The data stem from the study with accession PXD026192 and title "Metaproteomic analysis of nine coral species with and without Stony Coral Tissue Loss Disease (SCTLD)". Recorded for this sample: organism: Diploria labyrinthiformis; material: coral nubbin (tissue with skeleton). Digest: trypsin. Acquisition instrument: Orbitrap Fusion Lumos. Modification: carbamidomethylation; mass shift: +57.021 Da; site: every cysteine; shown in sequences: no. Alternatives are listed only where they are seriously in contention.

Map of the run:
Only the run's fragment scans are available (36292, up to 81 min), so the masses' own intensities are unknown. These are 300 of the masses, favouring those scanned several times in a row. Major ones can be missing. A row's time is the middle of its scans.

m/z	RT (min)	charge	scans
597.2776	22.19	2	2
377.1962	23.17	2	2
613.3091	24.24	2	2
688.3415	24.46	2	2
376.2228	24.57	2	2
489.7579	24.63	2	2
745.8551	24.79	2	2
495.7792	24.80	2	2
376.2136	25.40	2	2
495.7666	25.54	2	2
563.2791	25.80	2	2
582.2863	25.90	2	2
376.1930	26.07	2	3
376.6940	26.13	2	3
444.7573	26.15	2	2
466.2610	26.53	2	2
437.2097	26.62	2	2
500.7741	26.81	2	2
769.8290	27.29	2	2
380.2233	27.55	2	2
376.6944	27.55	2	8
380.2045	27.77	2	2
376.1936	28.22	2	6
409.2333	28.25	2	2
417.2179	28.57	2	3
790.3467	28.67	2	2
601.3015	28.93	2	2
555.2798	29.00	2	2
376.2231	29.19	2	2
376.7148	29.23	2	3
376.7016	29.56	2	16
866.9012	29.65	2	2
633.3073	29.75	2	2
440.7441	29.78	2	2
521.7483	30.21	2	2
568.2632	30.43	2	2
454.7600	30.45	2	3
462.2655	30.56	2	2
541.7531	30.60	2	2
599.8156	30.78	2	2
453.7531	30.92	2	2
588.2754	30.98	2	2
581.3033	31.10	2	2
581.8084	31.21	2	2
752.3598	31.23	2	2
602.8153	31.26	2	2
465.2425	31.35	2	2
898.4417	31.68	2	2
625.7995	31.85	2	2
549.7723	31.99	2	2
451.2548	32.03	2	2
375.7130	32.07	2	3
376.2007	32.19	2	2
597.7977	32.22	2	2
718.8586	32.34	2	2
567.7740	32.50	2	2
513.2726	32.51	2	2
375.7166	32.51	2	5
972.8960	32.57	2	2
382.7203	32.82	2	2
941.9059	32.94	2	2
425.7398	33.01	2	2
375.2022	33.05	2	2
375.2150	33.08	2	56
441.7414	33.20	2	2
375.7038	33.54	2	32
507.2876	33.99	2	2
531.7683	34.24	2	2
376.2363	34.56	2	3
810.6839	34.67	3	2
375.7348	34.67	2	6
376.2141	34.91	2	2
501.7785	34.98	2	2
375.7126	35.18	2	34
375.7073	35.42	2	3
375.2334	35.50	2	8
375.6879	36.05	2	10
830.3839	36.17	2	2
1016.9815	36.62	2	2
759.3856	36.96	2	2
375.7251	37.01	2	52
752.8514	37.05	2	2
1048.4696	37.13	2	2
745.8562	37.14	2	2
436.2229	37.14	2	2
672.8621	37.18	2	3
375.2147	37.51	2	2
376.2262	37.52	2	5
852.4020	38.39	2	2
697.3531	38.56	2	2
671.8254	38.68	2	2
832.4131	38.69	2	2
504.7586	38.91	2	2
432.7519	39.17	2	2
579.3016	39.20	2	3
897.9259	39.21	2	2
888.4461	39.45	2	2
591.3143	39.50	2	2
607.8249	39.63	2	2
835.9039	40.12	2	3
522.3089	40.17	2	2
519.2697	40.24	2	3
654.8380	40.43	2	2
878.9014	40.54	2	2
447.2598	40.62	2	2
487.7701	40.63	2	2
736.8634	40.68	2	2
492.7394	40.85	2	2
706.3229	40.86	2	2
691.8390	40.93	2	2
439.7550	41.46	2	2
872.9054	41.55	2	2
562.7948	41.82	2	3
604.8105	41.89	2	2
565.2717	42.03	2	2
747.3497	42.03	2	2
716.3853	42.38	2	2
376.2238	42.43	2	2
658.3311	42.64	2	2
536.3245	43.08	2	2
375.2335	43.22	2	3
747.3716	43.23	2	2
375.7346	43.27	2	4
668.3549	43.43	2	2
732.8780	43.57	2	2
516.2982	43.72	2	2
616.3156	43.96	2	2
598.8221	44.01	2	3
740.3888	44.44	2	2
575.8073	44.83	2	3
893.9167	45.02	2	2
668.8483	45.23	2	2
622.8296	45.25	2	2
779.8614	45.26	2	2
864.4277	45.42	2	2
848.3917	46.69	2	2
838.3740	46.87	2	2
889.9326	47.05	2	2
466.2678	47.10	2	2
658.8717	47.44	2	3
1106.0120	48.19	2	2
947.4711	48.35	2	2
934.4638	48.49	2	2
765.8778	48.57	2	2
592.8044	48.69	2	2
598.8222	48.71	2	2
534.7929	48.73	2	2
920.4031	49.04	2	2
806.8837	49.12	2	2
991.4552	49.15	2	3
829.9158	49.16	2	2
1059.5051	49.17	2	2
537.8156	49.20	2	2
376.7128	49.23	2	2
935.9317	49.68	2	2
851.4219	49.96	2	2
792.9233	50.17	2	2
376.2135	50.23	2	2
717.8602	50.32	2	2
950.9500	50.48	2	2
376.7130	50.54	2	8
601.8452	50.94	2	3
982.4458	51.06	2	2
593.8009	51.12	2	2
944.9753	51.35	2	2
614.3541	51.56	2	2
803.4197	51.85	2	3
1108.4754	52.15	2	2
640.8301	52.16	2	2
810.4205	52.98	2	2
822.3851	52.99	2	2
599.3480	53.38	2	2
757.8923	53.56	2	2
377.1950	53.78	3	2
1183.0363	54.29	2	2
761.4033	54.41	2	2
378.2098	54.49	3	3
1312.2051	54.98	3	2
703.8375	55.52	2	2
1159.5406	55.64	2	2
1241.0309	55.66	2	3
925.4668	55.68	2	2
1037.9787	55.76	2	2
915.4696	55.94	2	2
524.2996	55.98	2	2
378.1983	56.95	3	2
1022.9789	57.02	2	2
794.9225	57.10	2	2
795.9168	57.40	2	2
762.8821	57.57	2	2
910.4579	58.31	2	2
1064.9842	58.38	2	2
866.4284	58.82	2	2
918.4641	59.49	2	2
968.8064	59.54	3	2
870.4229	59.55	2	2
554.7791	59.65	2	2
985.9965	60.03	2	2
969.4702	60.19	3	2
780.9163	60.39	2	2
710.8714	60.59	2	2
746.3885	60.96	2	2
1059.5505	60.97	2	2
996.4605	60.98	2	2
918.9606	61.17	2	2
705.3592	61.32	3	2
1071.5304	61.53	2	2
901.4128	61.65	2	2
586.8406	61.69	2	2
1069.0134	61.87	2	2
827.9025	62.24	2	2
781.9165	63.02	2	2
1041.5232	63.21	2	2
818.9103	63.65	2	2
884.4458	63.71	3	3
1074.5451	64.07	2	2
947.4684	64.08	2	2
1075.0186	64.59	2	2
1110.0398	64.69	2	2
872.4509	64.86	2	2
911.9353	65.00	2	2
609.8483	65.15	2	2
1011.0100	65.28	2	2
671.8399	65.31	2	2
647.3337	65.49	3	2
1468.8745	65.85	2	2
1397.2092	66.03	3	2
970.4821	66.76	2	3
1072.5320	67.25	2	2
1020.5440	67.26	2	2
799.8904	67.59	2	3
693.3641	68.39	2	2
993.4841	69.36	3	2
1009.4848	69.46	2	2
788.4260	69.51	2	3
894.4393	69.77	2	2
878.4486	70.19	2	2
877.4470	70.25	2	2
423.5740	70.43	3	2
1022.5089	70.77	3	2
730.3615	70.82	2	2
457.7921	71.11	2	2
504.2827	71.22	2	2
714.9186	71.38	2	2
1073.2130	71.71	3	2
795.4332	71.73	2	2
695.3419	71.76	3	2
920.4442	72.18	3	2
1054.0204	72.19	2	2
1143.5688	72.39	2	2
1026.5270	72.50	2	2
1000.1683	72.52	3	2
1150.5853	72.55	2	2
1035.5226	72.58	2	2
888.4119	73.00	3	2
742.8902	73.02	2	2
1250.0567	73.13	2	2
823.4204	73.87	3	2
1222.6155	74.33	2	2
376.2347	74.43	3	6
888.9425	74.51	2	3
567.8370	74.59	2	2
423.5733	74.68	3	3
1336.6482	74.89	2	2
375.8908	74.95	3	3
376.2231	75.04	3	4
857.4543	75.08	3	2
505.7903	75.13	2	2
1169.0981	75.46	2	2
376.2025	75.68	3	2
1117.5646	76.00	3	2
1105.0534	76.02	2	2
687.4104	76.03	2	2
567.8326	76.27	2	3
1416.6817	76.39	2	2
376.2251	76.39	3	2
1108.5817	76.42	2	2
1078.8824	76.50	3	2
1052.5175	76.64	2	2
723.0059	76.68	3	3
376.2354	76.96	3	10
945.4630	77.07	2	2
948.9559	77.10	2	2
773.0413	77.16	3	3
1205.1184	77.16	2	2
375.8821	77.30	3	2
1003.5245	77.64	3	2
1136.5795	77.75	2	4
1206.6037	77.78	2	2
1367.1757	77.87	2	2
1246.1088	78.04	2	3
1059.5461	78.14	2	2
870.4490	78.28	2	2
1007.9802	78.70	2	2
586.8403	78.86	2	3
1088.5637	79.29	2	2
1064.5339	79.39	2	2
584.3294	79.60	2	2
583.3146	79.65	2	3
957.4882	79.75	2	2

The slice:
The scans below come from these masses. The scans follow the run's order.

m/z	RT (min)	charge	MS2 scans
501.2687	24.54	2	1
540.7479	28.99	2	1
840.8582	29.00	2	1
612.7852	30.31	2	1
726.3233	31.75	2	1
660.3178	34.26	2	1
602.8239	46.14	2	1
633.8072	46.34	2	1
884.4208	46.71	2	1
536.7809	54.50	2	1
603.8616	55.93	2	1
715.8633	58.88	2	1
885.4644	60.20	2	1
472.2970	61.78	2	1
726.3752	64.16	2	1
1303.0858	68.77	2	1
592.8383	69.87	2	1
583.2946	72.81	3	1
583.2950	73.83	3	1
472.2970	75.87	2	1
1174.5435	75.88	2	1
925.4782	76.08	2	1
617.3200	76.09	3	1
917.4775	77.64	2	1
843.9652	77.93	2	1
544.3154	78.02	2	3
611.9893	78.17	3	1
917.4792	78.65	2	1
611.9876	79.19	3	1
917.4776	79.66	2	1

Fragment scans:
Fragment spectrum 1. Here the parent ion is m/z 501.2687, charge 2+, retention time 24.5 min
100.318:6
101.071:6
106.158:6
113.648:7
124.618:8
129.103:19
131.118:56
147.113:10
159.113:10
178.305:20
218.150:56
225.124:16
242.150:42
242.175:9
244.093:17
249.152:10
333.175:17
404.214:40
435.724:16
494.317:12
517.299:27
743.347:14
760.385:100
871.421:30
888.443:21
First choice: LQNELADAK
Posterior probability: 99%
Annotated peaks:
101.071  Q immonium
129.103  y1-H2O
147.113  y1
218.150  y2
225.124  b2-NH3
242.150  b2
244.093  internal NE
333.175  y3
404.214  y4
435.724  y8-H2O++
517.299  y5
760.385  y7
871.421  y8-NH3
888.443  y8

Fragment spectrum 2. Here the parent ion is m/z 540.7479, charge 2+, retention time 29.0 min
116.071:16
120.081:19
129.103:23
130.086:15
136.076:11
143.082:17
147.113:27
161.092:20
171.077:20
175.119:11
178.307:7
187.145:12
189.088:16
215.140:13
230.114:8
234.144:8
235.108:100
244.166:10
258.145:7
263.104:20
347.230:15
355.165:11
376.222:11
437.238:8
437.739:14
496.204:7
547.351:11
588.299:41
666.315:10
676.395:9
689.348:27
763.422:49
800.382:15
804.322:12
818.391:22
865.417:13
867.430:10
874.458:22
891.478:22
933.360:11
First choice: DFETPDAASK
Posterior probability: 99%
Annotated peaks:
120.081  F immonium
129.103  y1-H2O
130.086  y1-NH3
143.082  internal AA
147.113  y1
230.114  internal AAS
234.144  y2
235.108  a2
263.104  b2
355.165  internal PDAA
376.222  y4
588.299  y6
689.348  y7
800.382  y8-H2O
818.391  y8

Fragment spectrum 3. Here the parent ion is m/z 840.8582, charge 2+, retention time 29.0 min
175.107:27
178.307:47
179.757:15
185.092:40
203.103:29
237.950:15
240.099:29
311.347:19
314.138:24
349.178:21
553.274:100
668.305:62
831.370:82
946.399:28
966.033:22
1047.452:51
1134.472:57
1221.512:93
First choice: TTEQSSTDYN(+0.98)GFSSR
Posterior probability: 99%
Annotated peaks:
175.107  a2
185.092  b2-H2O
203.103  b2
314.138  b3-H2O
349.178  y3
553.274  y5
668.305  y6
831.370  y7
946.399  y8
1047.452  y9
1134.472  y10
1221.512  y11

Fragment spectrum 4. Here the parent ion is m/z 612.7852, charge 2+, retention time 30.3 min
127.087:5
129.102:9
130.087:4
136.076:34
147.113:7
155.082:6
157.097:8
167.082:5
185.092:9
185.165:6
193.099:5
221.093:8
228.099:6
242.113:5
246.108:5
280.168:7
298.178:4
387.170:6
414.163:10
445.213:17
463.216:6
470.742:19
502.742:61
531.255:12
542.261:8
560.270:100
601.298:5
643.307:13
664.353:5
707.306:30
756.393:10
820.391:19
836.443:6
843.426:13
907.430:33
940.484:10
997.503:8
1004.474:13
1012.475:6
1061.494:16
First choice: YGPSLM(+15.99)PGGSDK
Posterior probability: 99%
Annotated peaks:
127.087  internal GP-CO
129.102  y1-H2O
130.087  y1-NH3
136.076  Y immonium
147.113  y1
155.082  internal GP
157.097  internal PS-CO
167.082  internal PS-H2O
185.092  internal PS
193.099  a2
221.093  b2
242.113  internal GPS
280.168  internal PSL-H2O
298.178  internal PSL
387.170  b4-H2O
414.163  internal PGGSD
445.213  y9-H2O++
463.216  y5
470.742  y10-CH4SO++
502.742  y10++
531.255  y11++
542.261  y6-H2O
560.270  y6
601.298  b6-CH4SO
643.307  y7-CH4SO
707.306  y7
756.393  y8-CH4SO
820.391  y8
843.426  y9-CH4SO
907.430  y9
940.484  y10-CH4SO
997.503  y11-CH4SO
1004.474  y10
1061.494  y11

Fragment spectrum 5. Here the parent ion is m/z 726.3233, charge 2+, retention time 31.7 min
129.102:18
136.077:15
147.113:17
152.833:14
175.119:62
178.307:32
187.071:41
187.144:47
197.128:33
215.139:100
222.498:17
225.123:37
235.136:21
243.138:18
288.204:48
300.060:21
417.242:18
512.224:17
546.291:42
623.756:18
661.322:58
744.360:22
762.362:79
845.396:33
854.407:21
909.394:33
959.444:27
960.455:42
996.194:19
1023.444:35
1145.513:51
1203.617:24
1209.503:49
First choice: ELGENM(+15.99)TDEELR
Posterior probability: 99%
Annotated peaks:
175.119  y1
187.071  internal GE
215.139  a2
225.123  b2-H2O
243.138  b2
288.204  y2
417.242  y3
512.224  y8++
546.291  y4
661.322  y5
744.360  y6-H2O
762.362  y6
845.396  y7-CH4SO
909.394  y7
959.444  y8-CH4SO
1023.444  y8
1145.513  y10-CH4SO
1209.503  y10

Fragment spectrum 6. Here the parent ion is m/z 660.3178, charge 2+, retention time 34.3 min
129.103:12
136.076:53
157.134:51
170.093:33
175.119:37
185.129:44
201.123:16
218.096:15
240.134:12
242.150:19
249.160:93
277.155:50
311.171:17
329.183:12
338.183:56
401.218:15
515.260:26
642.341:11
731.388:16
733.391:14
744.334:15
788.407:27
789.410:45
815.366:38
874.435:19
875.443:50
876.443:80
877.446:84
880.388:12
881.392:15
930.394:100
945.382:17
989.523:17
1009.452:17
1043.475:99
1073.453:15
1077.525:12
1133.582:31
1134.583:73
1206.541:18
First choice: IYIDANN(+0.98)NPER
Posterior probability: 75%
Could also be: IYIDAN(+0.98)NNPER (prob. 20%)
These differ only in where the modification sits.
Annotated peaks for the leading candidate:
136.076  Y immonium
175.119  y1
249.160  a2
277.155  b2
401.218  y3
515.260  y4
744.334  y6
815.366  y7
930.394  y8
1043.475  y9
1206.541  y10

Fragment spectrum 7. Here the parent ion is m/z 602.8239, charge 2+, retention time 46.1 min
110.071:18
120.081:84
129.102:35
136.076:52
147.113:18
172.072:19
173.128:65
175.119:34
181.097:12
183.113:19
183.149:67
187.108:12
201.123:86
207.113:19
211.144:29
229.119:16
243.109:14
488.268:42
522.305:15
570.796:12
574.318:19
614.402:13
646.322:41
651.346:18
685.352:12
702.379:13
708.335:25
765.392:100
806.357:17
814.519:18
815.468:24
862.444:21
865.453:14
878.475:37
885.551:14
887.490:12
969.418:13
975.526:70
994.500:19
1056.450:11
First choice: EVPLNEYALR with an M+1 precursor
Posterior probability: 99%
Annotated peaks:
136.076  Y immonium
175.119  y1
201.123  a2
229.119  b2
488.268  y8++
522.305  y4
651.346  y5
765.392  y6
878.475  y7
975.526  y8

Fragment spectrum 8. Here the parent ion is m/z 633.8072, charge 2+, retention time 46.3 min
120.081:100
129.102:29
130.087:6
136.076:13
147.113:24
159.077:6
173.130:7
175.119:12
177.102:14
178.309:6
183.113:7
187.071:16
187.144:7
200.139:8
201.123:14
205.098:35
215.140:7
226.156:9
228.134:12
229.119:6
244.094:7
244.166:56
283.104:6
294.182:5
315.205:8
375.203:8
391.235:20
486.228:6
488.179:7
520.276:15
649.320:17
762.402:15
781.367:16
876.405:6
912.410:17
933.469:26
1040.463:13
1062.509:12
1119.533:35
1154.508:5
First choice: FGEGNLEEFPK
Posterior probability: 99%
Annotated peaks:
120.081  F immonium
129.102  y1-H2O
130.087  y1-NH3
147.113  y1
159.077  internal GE-CO
177.102  a2
187.071  internal GE
200.139  internal NL-CO
205.098  b2
226.156  y2-H2O
228.134  internal NL
244.094  internal GEG
244.166  y2
391.235  y3
488.179  b5-NH3
520.276  y4
649.320  y5
762.402  y6
933.469  y8
1062.509  y9
1119.533  y10

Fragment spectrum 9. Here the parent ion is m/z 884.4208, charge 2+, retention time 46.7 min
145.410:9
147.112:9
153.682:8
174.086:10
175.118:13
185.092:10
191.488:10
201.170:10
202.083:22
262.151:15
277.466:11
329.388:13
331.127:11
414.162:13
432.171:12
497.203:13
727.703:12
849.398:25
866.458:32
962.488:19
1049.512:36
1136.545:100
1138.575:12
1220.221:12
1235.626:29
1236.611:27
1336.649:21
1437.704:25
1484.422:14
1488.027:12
First choice: NSETTVSSLTEEVESR
Posterior probability: 99%
Annotated peaks:
174.086  a2
175.118  y1
202.083  b2
262.151  y2
331.127  b3
414.162  b4-H2O
432.171  b4
849.398  y7
962.488  y8
1049.512  y9
1136.545  y10
1235.626  y11
1336.649  y12
1437.704  y13

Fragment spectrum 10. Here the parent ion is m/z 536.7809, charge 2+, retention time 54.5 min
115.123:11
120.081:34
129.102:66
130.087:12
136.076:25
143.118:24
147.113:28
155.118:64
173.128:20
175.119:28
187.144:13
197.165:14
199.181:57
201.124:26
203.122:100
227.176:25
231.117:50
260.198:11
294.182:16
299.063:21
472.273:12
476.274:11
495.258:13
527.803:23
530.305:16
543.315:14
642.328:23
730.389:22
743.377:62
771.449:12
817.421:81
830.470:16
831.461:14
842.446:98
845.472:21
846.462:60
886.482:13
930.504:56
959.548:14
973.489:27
First choice: VMVTFNSFK
Posterior probability: 99%
Annotated peaks:
120.081  F immonium
129.102  y1-H2O
130.087  y1-NH3
147.113  y1
203.122  a2
231.117  b2
294.182  y2
495.258  y4
642.328  y5
743.377  y6
842.446  y7
973.489  y8

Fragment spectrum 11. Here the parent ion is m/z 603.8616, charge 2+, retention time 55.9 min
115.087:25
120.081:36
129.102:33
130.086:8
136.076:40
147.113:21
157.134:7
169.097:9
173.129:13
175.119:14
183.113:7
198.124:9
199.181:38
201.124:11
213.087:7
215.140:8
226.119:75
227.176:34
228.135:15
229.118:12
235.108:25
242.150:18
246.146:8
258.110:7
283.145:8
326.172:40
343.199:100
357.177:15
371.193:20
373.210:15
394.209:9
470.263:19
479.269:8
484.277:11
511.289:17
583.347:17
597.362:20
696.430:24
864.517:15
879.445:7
First choice: LIIQEVPAPQV
Posterior probability: 99%
Annotated peaks:
199.181  a2
227.176  b2
228.135  y2-H2O
229.118  y2-NH3
246.146  y2
326.172  y3-NH3
343.199  y3
357.177  internal QEV
371.193  internal IQE
394.209  internal PAPQ
470.263  internal IQEV
484.277  internal IIQE
511.289  y5
597.362  b5
696.430  b6
864.517  b8

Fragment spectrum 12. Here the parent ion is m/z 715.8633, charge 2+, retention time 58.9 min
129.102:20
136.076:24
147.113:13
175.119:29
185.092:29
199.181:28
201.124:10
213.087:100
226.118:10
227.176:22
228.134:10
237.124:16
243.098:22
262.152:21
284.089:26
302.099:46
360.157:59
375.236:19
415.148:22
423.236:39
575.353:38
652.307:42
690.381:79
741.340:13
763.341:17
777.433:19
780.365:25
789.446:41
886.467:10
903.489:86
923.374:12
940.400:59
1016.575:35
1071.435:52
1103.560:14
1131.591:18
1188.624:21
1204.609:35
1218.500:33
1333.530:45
First choice: (+42.01)-AEGDLNVDSIISR
Posterior probability: 99%
Annotated peaks:
175.119  y1
243.098  b2
262.152  y2
284.089  internal EGD-H2O
302.099  internal EGD
375.236  y3
415.148  b4
575.353  y5
690.381  y6
741.340  b7
789.446  y7
886.467  y8-NH3
903.489  y8
1016.575  y9
1131.591  y10
1188.624  y11

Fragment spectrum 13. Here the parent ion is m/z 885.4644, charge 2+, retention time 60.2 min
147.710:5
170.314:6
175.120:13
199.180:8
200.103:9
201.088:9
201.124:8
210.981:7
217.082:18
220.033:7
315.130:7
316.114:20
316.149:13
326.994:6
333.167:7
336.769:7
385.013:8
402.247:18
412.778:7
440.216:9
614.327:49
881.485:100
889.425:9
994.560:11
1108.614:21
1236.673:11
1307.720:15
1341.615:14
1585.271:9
First choice: SEVFAQNLPGIPDNIR
Posterior probability: 99%
Annotated peaks:
175.120  y1
200.103  internal AQ
217.082  b2
316.149  b3
402.247  y3
440.216  internal IPDN
614.327  y5
881.485  y8
994.560  y9
1108.614  y10
1236.673  y11
1307.720  y12

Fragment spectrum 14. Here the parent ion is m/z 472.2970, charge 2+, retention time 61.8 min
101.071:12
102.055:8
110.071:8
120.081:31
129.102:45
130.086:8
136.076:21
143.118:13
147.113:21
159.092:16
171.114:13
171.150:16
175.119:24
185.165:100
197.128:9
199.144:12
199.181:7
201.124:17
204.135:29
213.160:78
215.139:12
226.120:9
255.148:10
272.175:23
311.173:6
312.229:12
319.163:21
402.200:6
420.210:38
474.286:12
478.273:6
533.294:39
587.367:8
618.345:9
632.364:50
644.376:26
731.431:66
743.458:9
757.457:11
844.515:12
First choice: VLVVITDGK
Posterior probability: 50%
Could also be: VLVVLTDGK (prob. 50%)
I/L variants: identical fragment masses.
Annotated peaks for the leading candidate:
129.102  y1-H2O
130.086  y1-NH3
147.113  y1
171.150  internal VV-CO
185.165  a2
197.128  internal IT-H2O
199.144  internal VV
204.135  y2
213.160  b2
215.139  internal IT
312.229  b3
319.163  y3
402.200  y4-H2O
420.210  y4
533.294  y5
632.364  y6
731.431  y7
844.515  y8

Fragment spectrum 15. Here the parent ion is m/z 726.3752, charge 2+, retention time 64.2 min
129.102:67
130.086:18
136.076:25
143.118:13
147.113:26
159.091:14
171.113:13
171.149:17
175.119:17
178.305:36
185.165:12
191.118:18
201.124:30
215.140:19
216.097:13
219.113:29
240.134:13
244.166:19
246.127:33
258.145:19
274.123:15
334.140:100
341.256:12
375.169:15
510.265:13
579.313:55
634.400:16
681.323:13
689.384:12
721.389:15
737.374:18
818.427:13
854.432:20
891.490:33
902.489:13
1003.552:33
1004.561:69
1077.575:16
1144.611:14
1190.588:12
First choice: CLTWGLAAPSTFK
Posterior probability: 99%
Annotated peaks:
129.102  y1-H2O
130.086  y1-NH3
147.113  y1
159.091  W immonium
240.134  internal AAP
246.127  a2
274.123  b2
375.169  b3
579.313  y5
721.389  y7
891.490  y9
1077.575  y10

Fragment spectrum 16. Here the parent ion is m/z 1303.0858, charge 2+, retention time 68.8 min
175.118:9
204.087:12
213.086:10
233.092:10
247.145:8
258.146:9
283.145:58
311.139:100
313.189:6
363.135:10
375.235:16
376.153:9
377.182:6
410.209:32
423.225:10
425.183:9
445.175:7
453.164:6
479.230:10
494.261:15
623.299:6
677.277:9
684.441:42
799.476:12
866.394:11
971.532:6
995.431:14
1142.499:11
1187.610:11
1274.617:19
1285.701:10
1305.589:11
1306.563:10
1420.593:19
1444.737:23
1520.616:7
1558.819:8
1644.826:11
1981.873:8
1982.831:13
First choice: YFVVN(+0.98)PNYSVDYFENEEAFEK with an M+1 precursor
Posterior probability: 35%
Could also be: YFVVNPN(+0.98)YSVDYFENEEAFEK with an M+1 precursor (prob. 35%); YFVVNPNYSVDYFENEEAFEK with an M+2 precursor (prob. 20%)
The extra dalton could be deamidation or an isotope peak.
Annotated peaks for the leading candidate:
213.086  internal N(+0.98)P
247.145  internal FV
258.146  y2-H2O
283.145  a2
311.139  b2
410.209  b3
423.225  y3
494.261  y4
623.299  y5
866.394  y7
995.431  y8
1142.499  y9
1420.593  y11
1981.873  b16

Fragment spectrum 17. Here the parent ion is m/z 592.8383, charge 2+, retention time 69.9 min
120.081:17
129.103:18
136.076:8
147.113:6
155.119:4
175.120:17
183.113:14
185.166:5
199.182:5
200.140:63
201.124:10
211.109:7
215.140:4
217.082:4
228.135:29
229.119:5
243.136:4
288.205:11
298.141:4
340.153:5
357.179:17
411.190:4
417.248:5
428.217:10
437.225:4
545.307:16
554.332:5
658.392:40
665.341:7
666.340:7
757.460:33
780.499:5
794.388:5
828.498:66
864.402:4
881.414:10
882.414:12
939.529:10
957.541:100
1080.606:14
First choice: NLEAVIQELR
Posterior probability: 99%
Annotated peaks:
175.120  y1
200.140  a2
211.109  b2-NH3
215.140  internal LE-CO
228.135  b2
243.136  internal LE
288.205  y2
340.153  b3-NH3
357.179  b3
411.190  b4-NH3
417.248  y3
428.217  b4
545.307  y4
658.392  y5
757.460  y6
828.498  y7
939.529  y8-H2O
957.541  y8

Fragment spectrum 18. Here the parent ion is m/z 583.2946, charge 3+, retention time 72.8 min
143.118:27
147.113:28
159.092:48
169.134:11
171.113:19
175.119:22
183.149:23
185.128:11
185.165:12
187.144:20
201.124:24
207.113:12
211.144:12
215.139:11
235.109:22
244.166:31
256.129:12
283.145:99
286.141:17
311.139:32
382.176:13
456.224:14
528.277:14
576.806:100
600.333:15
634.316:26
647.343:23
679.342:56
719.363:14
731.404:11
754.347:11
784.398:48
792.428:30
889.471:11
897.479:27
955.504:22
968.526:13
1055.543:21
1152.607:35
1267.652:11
First choice: FYAVDPSALHEEITR
Posterior probability: 99%
Annotated peaks:
143.118  internal AV-CO
171.113  internal AV
175.119  y1
185.128  internal AL
187.144  internal IT-CO
207.113  internal YA-CO
215.139  internal IT
235.109  internal YA
256.129  internal PSA
283.145  a2
286.141  internal AVD
311.139  b2
382.176  b3
528.277  y9++
576.806  y10++
634.316  y11++
647.343  y5
719.363  y13++
784.398  y6
897.479  y7
968.526  y8
1055.543  y9
1152.607  y10
1267.652  y11

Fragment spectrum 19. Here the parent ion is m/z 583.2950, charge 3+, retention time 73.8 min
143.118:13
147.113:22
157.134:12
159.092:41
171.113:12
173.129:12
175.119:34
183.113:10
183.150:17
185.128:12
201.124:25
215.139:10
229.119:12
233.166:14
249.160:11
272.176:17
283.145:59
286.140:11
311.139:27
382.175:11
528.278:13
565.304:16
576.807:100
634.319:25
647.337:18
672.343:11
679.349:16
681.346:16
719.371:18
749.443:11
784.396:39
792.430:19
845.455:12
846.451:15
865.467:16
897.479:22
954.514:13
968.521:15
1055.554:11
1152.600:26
Same precursor as scan 18. Recurring here: scan 18's y7, y8, y9, y9++, y10, y10++, y11++ and y13++.
First choice: FYAVDPSALHEEITR
Posterior probability: 99%
Annotated peaks:
143.118  internal AV-CO
157.134  internal AL-CO
171.113  internal AV
175.119  y1
185.128  internal AL
215.139  internal IT
283.145  a2
286.140  internal AVD
311.139  b2
382.175  b3
528.278  y9++
576.807  y10++
634.319  y11++
647.337  y5
719.371  y13++
784.396  y6
897.479  y7
968.521  y8
1055.554  y9
1152.600  y10

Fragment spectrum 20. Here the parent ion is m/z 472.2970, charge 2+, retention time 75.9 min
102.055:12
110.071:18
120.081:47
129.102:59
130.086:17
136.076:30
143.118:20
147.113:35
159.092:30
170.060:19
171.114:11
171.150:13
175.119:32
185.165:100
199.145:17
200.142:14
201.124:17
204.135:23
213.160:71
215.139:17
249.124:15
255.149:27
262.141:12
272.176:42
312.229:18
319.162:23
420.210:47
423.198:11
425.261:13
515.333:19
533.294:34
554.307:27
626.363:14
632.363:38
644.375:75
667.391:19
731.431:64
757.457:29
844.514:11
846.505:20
First choice: VLVVITDGK
Posterior probability: 50%
Could also be: VLVVLTDGK (prob. 50%)
I/L variants: identical fragment masses.
Annotated peaks for the leading candidate:
129.102  y1-H2O
130.086  y1-NH3
147.113  y1
171.150  internal VV-CO
185.165  a2
199.145  internal VV
204.135  y2
213.160  b2
215.139  internal IT
312.229  b3
319.162  y3
420.210  y4
533.294  y5
632.363  y6
731.431  y7
844.514  y8

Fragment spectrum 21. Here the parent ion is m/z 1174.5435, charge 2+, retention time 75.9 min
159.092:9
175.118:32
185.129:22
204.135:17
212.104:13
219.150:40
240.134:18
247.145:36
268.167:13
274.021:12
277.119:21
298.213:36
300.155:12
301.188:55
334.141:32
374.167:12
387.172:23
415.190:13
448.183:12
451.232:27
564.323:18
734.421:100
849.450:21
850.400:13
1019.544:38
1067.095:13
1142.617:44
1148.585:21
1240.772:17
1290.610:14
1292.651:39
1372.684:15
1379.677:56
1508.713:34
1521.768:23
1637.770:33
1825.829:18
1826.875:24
First choice: FVFEGMEESGSEGLDDLIFAR
Posterior probability: 99%
Annotated peaks:
175.118  y1
219.150  a2
247.145  b2
277.119  internal FE
300.155  internal EGL
334.141  internal FEG
734.421  y6
849.450  y7
1019.544  y9
1148.585  y10
1292.651  y12
1379.677  y13
1508.713  y14
1637.770  y15
1825.829  y17

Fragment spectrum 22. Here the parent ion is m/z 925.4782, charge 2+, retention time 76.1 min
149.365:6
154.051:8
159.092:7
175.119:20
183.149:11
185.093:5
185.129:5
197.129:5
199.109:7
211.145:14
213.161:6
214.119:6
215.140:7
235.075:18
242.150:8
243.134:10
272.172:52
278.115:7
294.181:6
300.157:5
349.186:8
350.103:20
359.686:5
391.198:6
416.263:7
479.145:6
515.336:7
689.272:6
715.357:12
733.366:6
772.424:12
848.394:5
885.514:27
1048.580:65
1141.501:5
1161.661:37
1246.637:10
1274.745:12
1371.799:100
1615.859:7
First choice: DM(+15.99)SEPILYLQQ(+0.98)VLQR
Posterior probability: 55%
Could also be: DM(+15.99)SEPILYLQ(+0.98)QVLQR (prob. 45%)
These differ only in where the modification sits.
Annotated peaks for the leading candidate:
175.119  y1
183.149  internal PI-CO
211.145  internal PI
213.161  internal VL
235.075  a2
242.150  internal LQ
350.103  b3
416.263  y3
479.145  b4
515.336  y4
689.272  b6
772.424  y6
885.514  y7
1048.580  y8
1161.661  y9
1274.745  y10
1371.799  y11

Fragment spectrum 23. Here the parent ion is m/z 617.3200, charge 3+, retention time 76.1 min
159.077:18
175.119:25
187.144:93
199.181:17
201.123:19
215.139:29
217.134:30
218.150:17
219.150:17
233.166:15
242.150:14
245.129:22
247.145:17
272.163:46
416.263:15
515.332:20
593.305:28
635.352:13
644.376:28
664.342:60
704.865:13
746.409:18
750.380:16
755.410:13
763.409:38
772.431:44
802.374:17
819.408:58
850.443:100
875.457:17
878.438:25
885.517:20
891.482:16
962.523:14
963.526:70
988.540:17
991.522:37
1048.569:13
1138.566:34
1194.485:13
First choice: DM(+15.99)SEPILYLQQ(+0.98)VLQR
Posterior probability: 98%
Annotated peaks:
175.119  y1
416.263  y3
515.332  y4
644.376  y5
755.410  y6-NH3
772.431  y6
802.374  b7
885.517  y7
1048.569  y8

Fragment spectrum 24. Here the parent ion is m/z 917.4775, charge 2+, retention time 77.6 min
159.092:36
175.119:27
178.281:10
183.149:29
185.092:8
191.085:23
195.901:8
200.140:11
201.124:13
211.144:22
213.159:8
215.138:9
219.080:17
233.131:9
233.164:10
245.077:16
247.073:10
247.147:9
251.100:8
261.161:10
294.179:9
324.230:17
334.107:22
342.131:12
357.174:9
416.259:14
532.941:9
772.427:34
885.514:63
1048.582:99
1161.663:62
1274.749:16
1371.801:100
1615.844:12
Compared with scan 23, this peptide measures about 16.00 Da lighter. Recurring here: that scan's y1, y3, y6, y7 and y8.
First choice: DMSEPILYLQ(+0.98)QVLQR
Posterior probability: 50%
Could also be: DMSEPILYLQQ(+0.98)VLQR (prob. 45%)
These differ only in where the modification sits.
Annotated peaks for the leading candidate:
175.119  y1
183.149  internal PI-CO
211.144  internal PI
213.159  internal VL
219.080  a2
247.073  b2
324.230  internal PIL
334.107  b3
357.174  internal Q(+0.98)QV
416.259  y3
772.427  y6
885.514  y7
1048.582  y8
1161.663  y9
1274.749  y10
1371.801  y11

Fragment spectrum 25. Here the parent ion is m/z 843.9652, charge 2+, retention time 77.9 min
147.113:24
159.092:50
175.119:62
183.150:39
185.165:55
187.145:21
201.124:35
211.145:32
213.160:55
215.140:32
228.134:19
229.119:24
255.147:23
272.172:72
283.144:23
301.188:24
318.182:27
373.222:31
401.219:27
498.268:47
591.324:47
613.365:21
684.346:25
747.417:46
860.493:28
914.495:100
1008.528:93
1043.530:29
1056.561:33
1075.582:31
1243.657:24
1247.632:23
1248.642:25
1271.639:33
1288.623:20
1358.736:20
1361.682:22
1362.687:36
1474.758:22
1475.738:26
First choice: LVLNGDNTLGVAFTPR
Posterior probability: 99%
Annotated peaks:
175.119  y1
185.165  a2
213.160  b2
228.134  internal GVA
255.147  y2-NH3
272.172  y2
318.182  internal VAF
373.222  y3
591.324  y5
747.417  y7
860.493  y8
1075.582  y10
1247.632  y12
1248.642  y12 13C
1361.682  y13
1362.687  y13 13C
1474.758  y14

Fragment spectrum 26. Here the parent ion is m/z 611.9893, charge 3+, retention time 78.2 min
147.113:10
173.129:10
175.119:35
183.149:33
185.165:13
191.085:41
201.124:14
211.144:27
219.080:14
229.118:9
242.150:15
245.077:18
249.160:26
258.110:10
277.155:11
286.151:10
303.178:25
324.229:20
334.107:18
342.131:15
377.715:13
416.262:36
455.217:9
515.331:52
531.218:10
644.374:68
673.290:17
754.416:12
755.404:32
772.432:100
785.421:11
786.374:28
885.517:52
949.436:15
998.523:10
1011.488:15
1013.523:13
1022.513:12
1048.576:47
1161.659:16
Compared with scan 23, the neutral mass is about 15.99 Da lighter. The peaks in common include scan 23's y1, y3, y4, y5, y6, y7 and y8. Moved by the same mass: that scan's b7 to 786.374.
First choice: DMSEPILYLQQ(+0.98)VLQR
Posterior probability: 99%
Annotated peaks:
175.119  y1
183.149  internal PI-CO
201.124  internal Q(+0.98)V-CO
211.144  internal PI
219.080  a2
229.118  internal Q(+0.98)V
242.150  internal LQ
249.160  internal LY-CO
258.110  internal QQ(+0.98)
277.155  internal LY
286.151  y2-NH3
303.178  y2
324.229  internal PIL
334.107  b3
416.262  y3
515.331  y4
644.374  y5
673.290  b6
755.404  y6-NH3
772.432  y6
786.374  b7
885.517  y7
949.436  b8
1048.576  y8
1161.659  y9

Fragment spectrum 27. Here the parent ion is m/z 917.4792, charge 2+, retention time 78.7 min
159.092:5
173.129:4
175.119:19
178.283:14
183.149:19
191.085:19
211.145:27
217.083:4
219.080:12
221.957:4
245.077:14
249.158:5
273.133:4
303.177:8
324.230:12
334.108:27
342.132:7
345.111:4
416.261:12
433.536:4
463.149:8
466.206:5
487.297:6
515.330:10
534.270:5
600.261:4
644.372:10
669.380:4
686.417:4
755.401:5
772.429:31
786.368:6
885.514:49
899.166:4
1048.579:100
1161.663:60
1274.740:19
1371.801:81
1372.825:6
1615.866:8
Same neutral mass as scan 26, in a different charge state and at about the same time. The peaks in common include that scan's y2, y3, y4, y5, y6, y7, y8 and y9.
First choice: DMSEPILYLQQ(+0.98)VLQR
Posterior probability: 98%
Annotated peaks:
175.119  y1
183.149  internal PI-CO
211.145  internal PI
217.083  internal SE
219.080  a2
303.177  y2
324.230  internal PIL
334.108  b3
416.261  y3
463.149  b4
515.330  y4
644.372  y5
755.401  y6-NH3
772.429  y6
786.368  b7
885.514  y7
1048.579  y8
1161.663  y9
1274.740  y10
1371.801  y11

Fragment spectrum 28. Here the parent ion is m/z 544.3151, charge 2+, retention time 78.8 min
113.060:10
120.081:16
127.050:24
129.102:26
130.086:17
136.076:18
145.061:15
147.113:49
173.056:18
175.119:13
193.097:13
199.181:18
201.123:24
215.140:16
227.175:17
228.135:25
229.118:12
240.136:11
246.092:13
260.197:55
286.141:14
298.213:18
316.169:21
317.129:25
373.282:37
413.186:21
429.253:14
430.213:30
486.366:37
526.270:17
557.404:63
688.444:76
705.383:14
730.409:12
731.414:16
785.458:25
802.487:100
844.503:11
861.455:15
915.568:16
First choice: none found

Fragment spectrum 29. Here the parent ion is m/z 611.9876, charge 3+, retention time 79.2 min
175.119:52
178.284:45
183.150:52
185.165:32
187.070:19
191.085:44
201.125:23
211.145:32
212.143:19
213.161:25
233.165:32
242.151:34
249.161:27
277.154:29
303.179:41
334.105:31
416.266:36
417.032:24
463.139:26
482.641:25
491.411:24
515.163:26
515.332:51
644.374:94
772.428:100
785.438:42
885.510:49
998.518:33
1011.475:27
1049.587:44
Same neutral mass as scan 27, at another charge. Recurring here: that scan's b3, y1, y2, y3, y4, y5, y6 and y7.
First choice: DMSEPILYLQQ(+0.98)VLQR
Posterior probability: 98%
Annotated peaks:
175.119  y1
183.150  internal PI-CO
185.165  internal VL-CO
211.145  internal PI
213.161  internal VL
242.151  internal LQ
249.161  internal LY-CO
277.154  internal LY
303.179  y2
334.105  b3
416.266  y3
515.332  y4
644.374  y5
772.428  y6
785.438  y13-H2O++
885.510  y7

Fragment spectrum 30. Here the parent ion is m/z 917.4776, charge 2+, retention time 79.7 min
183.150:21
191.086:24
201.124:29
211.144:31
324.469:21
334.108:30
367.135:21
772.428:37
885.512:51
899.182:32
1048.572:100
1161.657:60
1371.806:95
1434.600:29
First choice: DMSEPILYLQQ(+0.98)VLQR
Posterior probability: 30%
Could also be: DMSEPILYLQ(+0.98)QVLQR (prob. 30%); DMSEPILYLQQVLQ(+0.98)R (prob. 25%)
These differ only in where the modification sits.
Annotated peaks for the leading candidate:
183.150  internal PI-CO
211.144  internal PI
334.108  b3
772.428  y6
885.512  y7
1048.572  y8
1161.657  y9
1371.806  y11

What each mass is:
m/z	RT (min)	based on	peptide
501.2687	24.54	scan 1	LQNELADAK
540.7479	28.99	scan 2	DFETPDAASK
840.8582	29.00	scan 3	TTEQSSTDYN(+0.98)GFSSR
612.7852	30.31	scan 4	YGPSLM(+15.99)PGGSDK
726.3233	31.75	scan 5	ELGENM(+15.99)TDEELR
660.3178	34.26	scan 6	IYIDANN(+0.98)NPER (site uncertain)
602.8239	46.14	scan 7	EVPLNEYALR with an M+1 precursor
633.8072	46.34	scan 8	FGEGNLEEFPK
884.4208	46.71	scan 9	NSETTVSSLTEEVESR
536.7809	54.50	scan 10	VMVTFNSFK
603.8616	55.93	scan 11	LIIQEVPAPQV
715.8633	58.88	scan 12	(+42.01)-AEGDLNVDSIISR
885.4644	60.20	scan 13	SEVFAQNLPGIPDNIR
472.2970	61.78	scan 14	VLVVITDGK (I or L uncertain)
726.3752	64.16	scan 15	CLTWGLAAPSTFK
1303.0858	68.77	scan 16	YFVVN(+0.98)PNYSVDYFENEEAFEK with an M+1 precursor (uncertain)
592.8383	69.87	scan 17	NLEAVIQELR
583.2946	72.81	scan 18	FYAVDPSALHEEITR
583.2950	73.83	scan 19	FYAVDPSALHEEITR
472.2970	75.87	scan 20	VLVVITDGK (I or L uncertain)
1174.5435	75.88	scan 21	FVFEGMEESGSEGLDDLIFAR
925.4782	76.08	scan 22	DM(+15.99)SEPILYLQQ(+0.98)VLQR (site uncertain)
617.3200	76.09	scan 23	DM(+15.99)SEPILYLQQ(+0.98)VLQR
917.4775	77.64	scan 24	DMSEPILYLQ(+0.98)QVLQR (site uncertain)
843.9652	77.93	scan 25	LVLNGDNTLGVAFTPR
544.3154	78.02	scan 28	no label
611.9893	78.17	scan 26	DMSEPILYLQQ(+0.98)VLQR
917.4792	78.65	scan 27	DMSEPILYLQQ(+0.98)VLQR
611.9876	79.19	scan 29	DMSEPILYLQQ(+0.98)VLQR
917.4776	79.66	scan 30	DMSEPILYLQQ(+0.98)VLQR (site uncertain)